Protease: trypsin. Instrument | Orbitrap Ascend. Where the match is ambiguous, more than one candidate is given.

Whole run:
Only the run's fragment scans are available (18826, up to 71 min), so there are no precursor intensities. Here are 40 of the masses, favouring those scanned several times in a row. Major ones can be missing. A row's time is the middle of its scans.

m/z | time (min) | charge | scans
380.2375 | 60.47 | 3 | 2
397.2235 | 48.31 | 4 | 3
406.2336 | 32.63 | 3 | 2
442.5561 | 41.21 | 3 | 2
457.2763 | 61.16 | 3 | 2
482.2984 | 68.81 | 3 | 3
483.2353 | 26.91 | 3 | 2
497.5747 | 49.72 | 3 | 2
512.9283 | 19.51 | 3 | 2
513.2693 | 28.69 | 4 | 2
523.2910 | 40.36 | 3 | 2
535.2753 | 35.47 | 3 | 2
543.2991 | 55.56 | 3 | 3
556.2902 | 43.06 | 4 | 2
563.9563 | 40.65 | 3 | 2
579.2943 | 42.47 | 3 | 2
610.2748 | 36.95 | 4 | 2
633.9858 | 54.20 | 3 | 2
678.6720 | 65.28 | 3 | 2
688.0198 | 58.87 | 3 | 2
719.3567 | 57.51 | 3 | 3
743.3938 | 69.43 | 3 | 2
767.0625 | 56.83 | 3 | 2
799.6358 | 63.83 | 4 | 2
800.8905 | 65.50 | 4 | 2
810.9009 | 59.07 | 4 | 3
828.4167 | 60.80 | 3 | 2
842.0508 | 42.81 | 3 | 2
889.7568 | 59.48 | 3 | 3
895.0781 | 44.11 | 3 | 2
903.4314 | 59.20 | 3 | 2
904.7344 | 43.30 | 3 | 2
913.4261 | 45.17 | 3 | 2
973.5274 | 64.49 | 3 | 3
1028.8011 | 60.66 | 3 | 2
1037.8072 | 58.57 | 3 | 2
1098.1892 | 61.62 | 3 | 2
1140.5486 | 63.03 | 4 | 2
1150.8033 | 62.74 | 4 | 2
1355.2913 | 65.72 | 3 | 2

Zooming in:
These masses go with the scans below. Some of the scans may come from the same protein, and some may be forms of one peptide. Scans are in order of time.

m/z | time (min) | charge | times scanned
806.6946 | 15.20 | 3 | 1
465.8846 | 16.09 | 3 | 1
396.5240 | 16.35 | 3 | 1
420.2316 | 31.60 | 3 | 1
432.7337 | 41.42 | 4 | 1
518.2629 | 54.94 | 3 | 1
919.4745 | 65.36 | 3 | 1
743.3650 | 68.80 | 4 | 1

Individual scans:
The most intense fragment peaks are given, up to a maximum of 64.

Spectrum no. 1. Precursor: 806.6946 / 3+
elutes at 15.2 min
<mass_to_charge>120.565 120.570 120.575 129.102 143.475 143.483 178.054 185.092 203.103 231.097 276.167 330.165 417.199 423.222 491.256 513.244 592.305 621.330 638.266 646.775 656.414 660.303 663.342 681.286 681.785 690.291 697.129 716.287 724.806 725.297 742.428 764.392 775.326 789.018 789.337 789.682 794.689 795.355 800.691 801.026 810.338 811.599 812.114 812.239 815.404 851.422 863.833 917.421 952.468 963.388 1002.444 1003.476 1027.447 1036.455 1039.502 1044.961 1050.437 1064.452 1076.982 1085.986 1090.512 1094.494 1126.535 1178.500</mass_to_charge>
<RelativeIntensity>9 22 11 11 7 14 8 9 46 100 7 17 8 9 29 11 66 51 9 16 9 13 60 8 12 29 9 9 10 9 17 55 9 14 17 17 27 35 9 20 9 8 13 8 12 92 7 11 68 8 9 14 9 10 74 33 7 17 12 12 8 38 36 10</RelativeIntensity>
Peptide call: TEVSNKEEM[Oxidation]NNSSTSTATSQTR
Estimated probability: 0.99
Fragment annotation: b2 at 231.097 | y8 at 851.422 | y10 at 1039.502 | y9 at 952.468 | y5 at 592.305 | y6 at 663.342 | y7 at 764.392 | a2 at 203.103 | y20++ at 1094.494 | y11 at 1126.535 | y19++ at 1044.961 | b12++ at 690.291 | y4 at 491.256 | precursor-NH3+++ at 801.026 | b3 at 330.165 | b9 at 1064.452 | b11++ at 646.775 | b12-H2O++ isotope at 681.785 | y20-NH3++ at 1085.986 | b8 at 917.421 | b13-H2O++ at 724.806 | y19-NH3++ at 1036.455 | b10 at 1178.500 | b14-H2O++ at 775.326 | b13-NH3++ at 725.297 | b11-NH3++ at 638.266 | precursor-H2O+++ at 800.691 | b4 at 417.199 | b12-H2O++ at 681.286 | y2 at 276.167

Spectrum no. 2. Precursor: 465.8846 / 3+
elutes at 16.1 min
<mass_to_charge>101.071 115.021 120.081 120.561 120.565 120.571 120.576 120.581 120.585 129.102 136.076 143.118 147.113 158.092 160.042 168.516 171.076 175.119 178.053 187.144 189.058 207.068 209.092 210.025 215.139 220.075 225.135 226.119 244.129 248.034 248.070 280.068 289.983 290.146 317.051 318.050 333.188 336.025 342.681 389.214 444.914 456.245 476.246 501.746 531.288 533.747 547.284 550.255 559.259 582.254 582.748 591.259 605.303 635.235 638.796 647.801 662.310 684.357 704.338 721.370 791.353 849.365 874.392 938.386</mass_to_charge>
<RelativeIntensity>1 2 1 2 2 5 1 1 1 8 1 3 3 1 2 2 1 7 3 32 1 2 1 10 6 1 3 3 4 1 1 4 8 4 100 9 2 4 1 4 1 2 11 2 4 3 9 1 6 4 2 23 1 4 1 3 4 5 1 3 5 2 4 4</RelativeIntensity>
Peptide call: TLDKM[Oxidation]EDASVDR
Estimated probability: 0.99
Fragment annotation: a2 at 187.144 | y10++ at 591.259 | y4 at 476.246 | y5 at 547.284 | y1 at 175.119 | b2 at 215.139 | y10-CH4SO++ at 559.259 | y7 at 791.353 | y10-H2O++ at 582.254 | y8-CH4SO at 874.392 | y3 at 389.214 | y6 at 662.310 | y8 at 938.386 | y2 at 290.146 | y11++ at 647.801 | y9++ at 533.747 | y10-NH3++ at 582.748 | b7 at 849.365 | y9-CH4SO++ at 501.746 | y11-H2O++ at 638.796 | y1-NH3 at 158.092

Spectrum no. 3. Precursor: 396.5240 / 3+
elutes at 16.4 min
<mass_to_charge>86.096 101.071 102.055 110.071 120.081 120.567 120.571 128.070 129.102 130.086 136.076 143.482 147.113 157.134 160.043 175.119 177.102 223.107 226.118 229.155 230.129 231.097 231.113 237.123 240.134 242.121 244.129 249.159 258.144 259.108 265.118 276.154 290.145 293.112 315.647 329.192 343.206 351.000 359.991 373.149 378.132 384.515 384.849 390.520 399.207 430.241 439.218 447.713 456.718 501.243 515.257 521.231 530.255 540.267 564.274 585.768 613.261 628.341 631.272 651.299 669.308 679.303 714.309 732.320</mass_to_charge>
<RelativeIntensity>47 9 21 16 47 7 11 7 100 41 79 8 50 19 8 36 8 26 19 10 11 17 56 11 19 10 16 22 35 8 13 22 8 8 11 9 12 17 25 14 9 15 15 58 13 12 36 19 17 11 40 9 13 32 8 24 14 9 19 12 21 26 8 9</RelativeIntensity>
Peptide call: QFDKETYEK
Estimated probability: 0.99
Fragment annotation: y1-H2O at 129.102 | immonium Y at 136.076 | precursor-H2O+++ at 390.520 | y1 at 147.113 | immonium F at 120.081 | y1-NH3 at 130.086 | y3 at 439.218 | y2-H2O at 258.144 | y4 at 540.267 | y2 at 276.154 | immonium E at 102.055 | y5 at 669.308 | b5-NH3 at 631.272 | y7-H2O++ at 447.713 | ET internal at 231.097 | y7++ at 456.718 | DK internal at 244.129 | b3-H2O at 373.149 | y6++ at 399.207 | TY internal at 265.118 | y8++ at 530.255 | y5-H2O at 651.299 | b5-H2O++ at 315.647 | TY-CO internal at 237.123 | b4-H2O at 501.243 | a1 at 101.071 | b8++ at 521.231 | b6-NH3 at 732.320 | YE internal at 293.112 | b2-NH3 at 259.108

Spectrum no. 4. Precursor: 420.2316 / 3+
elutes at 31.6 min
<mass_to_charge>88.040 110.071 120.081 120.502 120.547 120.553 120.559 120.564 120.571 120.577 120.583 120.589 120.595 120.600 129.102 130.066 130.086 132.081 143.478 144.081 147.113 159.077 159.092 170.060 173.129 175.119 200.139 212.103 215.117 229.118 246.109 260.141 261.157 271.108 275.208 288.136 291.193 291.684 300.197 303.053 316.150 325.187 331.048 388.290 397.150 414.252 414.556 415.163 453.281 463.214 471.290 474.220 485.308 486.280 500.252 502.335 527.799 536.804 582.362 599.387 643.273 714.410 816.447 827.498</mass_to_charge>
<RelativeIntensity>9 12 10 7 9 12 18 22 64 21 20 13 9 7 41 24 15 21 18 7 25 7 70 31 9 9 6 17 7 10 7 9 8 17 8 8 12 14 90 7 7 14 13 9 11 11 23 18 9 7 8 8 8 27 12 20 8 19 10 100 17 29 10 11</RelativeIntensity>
Peptide call: WTGSLDPNLKK
Estimated probability: 0.99
Fragment annotation: y5 at 599.387 | y5++ at 300.197 | immonium W at 159.092 | y1-H2O at 129.102 | y6 at 714.410 | y9++ at 486.280 | y1 at 147.113 | precursor-NH3+++ at 414.556 | y4 at 502.335 | y10++ at 536.804 | PN internal at 212.103 | y1-NH3 at 130.086 | PNL internal at 325.187 | y5-NH3++ at 291.684 | y7 at 827.498 | y7++ at 414.252 | y5-NH3 at 582.362 | LD internal at 229.118 | a2 at 260.141 | y3 at 388.290 | immonium D at 88.040 | PNLK internal at 453.281 | b2 at 288.136 | y4-NH3 at 485.308 | y2 at 275.208 | y10-H2O++ at 527.799 | SLD internal at 316.150 | TG internal at 159.077 | TGS internal at 246.109

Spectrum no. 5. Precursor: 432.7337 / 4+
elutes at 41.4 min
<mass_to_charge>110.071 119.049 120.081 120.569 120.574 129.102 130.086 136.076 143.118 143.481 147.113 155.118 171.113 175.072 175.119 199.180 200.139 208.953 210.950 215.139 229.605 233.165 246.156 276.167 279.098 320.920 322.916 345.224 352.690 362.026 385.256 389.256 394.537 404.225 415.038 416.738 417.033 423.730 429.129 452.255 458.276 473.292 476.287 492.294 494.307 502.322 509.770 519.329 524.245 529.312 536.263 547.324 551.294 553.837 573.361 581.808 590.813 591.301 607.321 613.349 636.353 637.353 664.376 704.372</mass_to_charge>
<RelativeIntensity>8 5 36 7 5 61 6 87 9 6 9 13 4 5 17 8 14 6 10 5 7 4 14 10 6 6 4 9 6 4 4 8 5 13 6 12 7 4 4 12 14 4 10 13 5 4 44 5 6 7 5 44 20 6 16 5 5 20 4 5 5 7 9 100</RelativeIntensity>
Peptide call: KFISAYDAKPDFVAR
Estimated probability: 0.99
Fragment annotation: y6 at 704.372 | immonium Y at 136.076 | b5 at 547.324 | y9++ at 509.770 | immonium F at 120.081 | y10++ at 591.301 | y1 at 175.119 | AK internal at 200.139 | b4-H2O at 458.276 | y2 at 246.156 | y4 at 492.294 | y7++ at 416.738 | y8++ at 452.255 | b4 at 476.287 | VA-CO internal at 143.118 | y3 at 345.224 | b3 at 389.256 | b5-H2O at 529.312 | y6++ at 352.690 | YD internal at 279.098 | y10+++ at 394.537 | a5 at 519.329 | y5 at 607.321 | VA internal at 171.113

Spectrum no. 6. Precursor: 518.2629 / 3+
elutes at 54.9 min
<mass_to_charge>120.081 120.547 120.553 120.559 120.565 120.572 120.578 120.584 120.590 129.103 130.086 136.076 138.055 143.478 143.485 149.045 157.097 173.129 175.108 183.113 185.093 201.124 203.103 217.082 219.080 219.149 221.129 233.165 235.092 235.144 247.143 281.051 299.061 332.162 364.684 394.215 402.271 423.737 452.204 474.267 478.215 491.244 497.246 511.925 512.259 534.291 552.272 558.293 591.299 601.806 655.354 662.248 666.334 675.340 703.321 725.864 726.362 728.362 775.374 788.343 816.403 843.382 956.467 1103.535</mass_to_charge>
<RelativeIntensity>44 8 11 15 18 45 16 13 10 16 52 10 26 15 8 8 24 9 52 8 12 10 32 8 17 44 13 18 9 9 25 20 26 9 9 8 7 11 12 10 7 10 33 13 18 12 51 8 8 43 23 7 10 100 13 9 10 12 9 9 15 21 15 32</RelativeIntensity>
Peptide call: TTFVSSLSSTSAHAR at M+1
Estimated probability: 0.80
Fragment annotation: y13++ at 675.340 | a2 at 175.108 | y11++ at 552.272 | immonium F at 120.081 | y12++ at 601.806 | y11 at 1103.535 | b2 at 203.103 | precursor-H2O+++ isotope at 512.259 | precursor-H2O+++ at 511.925 | b2-H2O at 185.093 | y13-H2O++ at 666.334 | y14++ isotope at 726.362 | y14++ at 725.864 | b3-H2O at 332.162

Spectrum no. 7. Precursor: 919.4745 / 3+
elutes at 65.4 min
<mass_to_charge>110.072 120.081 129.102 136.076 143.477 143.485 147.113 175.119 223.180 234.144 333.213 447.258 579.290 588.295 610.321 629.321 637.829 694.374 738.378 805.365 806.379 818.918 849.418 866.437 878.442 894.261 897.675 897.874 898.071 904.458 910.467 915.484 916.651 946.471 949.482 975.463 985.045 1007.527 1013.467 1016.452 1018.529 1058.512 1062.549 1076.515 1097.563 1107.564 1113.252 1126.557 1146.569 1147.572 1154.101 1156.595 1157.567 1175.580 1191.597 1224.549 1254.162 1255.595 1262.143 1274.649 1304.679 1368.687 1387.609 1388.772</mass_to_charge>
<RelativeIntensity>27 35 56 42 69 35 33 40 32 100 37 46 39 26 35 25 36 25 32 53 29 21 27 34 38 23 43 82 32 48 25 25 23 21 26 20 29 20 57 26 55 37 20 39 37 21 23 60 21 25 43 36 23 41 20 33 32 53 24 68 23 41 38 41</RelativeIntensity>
Peptide call: YYHNNILGTVVLLELM[Oxidation]QQYNVSK at M+1
Estimated probability: 0.99
Fragment annotation: y2 at 234.144 | b11 at 1274.649 | y9 at 1126.557 | y8 at 1013.467 | y1-H2O at 129.102 | b6 at 805.365 | y10 at 1255.595 | y4 at 447.258 | immonium Y at 136.076 | b10 at 1175.580 | y11 at 1368.687 | b10-H2O++ at 579.290 | b9 at 1076.515 | y3 at 333.213 | b9-H2O at 1058.512 | b11++ at 637.829 | y5 at 610.321 | y7 at 866.437 | y1 at 147.113 | y6 at 738.378 | immonium H at 110.072 | y7-NH3 at 849.418 | b10++ at 588.295 | b12++ at 694.374 | b11-NH3++ at 629.321 | y11-CH4SO at 1304.679 | b10-H2O at 1157.567 | b19-NH3++ at 1146.569 | y10-CH4SO at 1191.597 | b8 at 975.463

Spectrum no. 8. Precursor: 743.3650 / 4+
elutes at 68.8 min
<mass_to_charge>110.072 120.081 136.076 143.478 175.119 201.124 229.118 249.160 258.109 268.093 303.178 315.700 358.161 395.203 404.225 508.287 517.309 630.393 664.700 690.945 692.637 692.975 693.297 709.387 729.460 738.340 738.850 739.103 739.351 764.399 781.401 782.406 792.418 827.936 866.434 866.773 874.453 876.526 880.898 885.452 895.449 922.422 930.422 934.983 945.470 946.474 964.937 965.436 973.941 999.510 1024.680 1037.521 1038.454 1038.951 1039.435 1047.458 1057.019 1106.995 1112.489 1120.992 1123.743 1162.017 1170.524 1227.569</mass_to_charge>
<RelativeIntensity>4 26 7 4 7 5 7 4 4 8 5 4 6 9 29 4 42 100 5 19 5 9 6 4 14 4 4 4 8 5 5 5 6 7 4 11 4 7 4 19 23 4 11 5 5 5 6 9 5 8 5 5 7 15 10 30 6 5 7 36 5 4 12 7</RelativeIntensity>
Peptide call: unidentified

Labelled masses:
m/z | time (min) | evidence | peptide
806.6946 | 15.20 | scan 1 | TEVSNKEEM[Oxidation]NNSSTSTATSQTR
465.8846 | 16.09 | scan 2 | TLDKM[Oxidation]EDASVDR
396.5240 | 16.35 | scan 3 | QFDKETYEK
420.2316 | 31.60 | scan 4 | WTGSLDPNLKK
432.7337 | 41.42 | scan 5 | KFISAYDAKPDFVAR
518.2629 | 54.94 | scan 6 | TTFVSSLSSTSAHAR at M+1 (uncertain)
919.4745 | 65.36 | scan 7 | YYHNNILGTVVLLELM[Oxidation]QQYNVSK at M+1
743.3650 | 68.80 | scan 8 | no label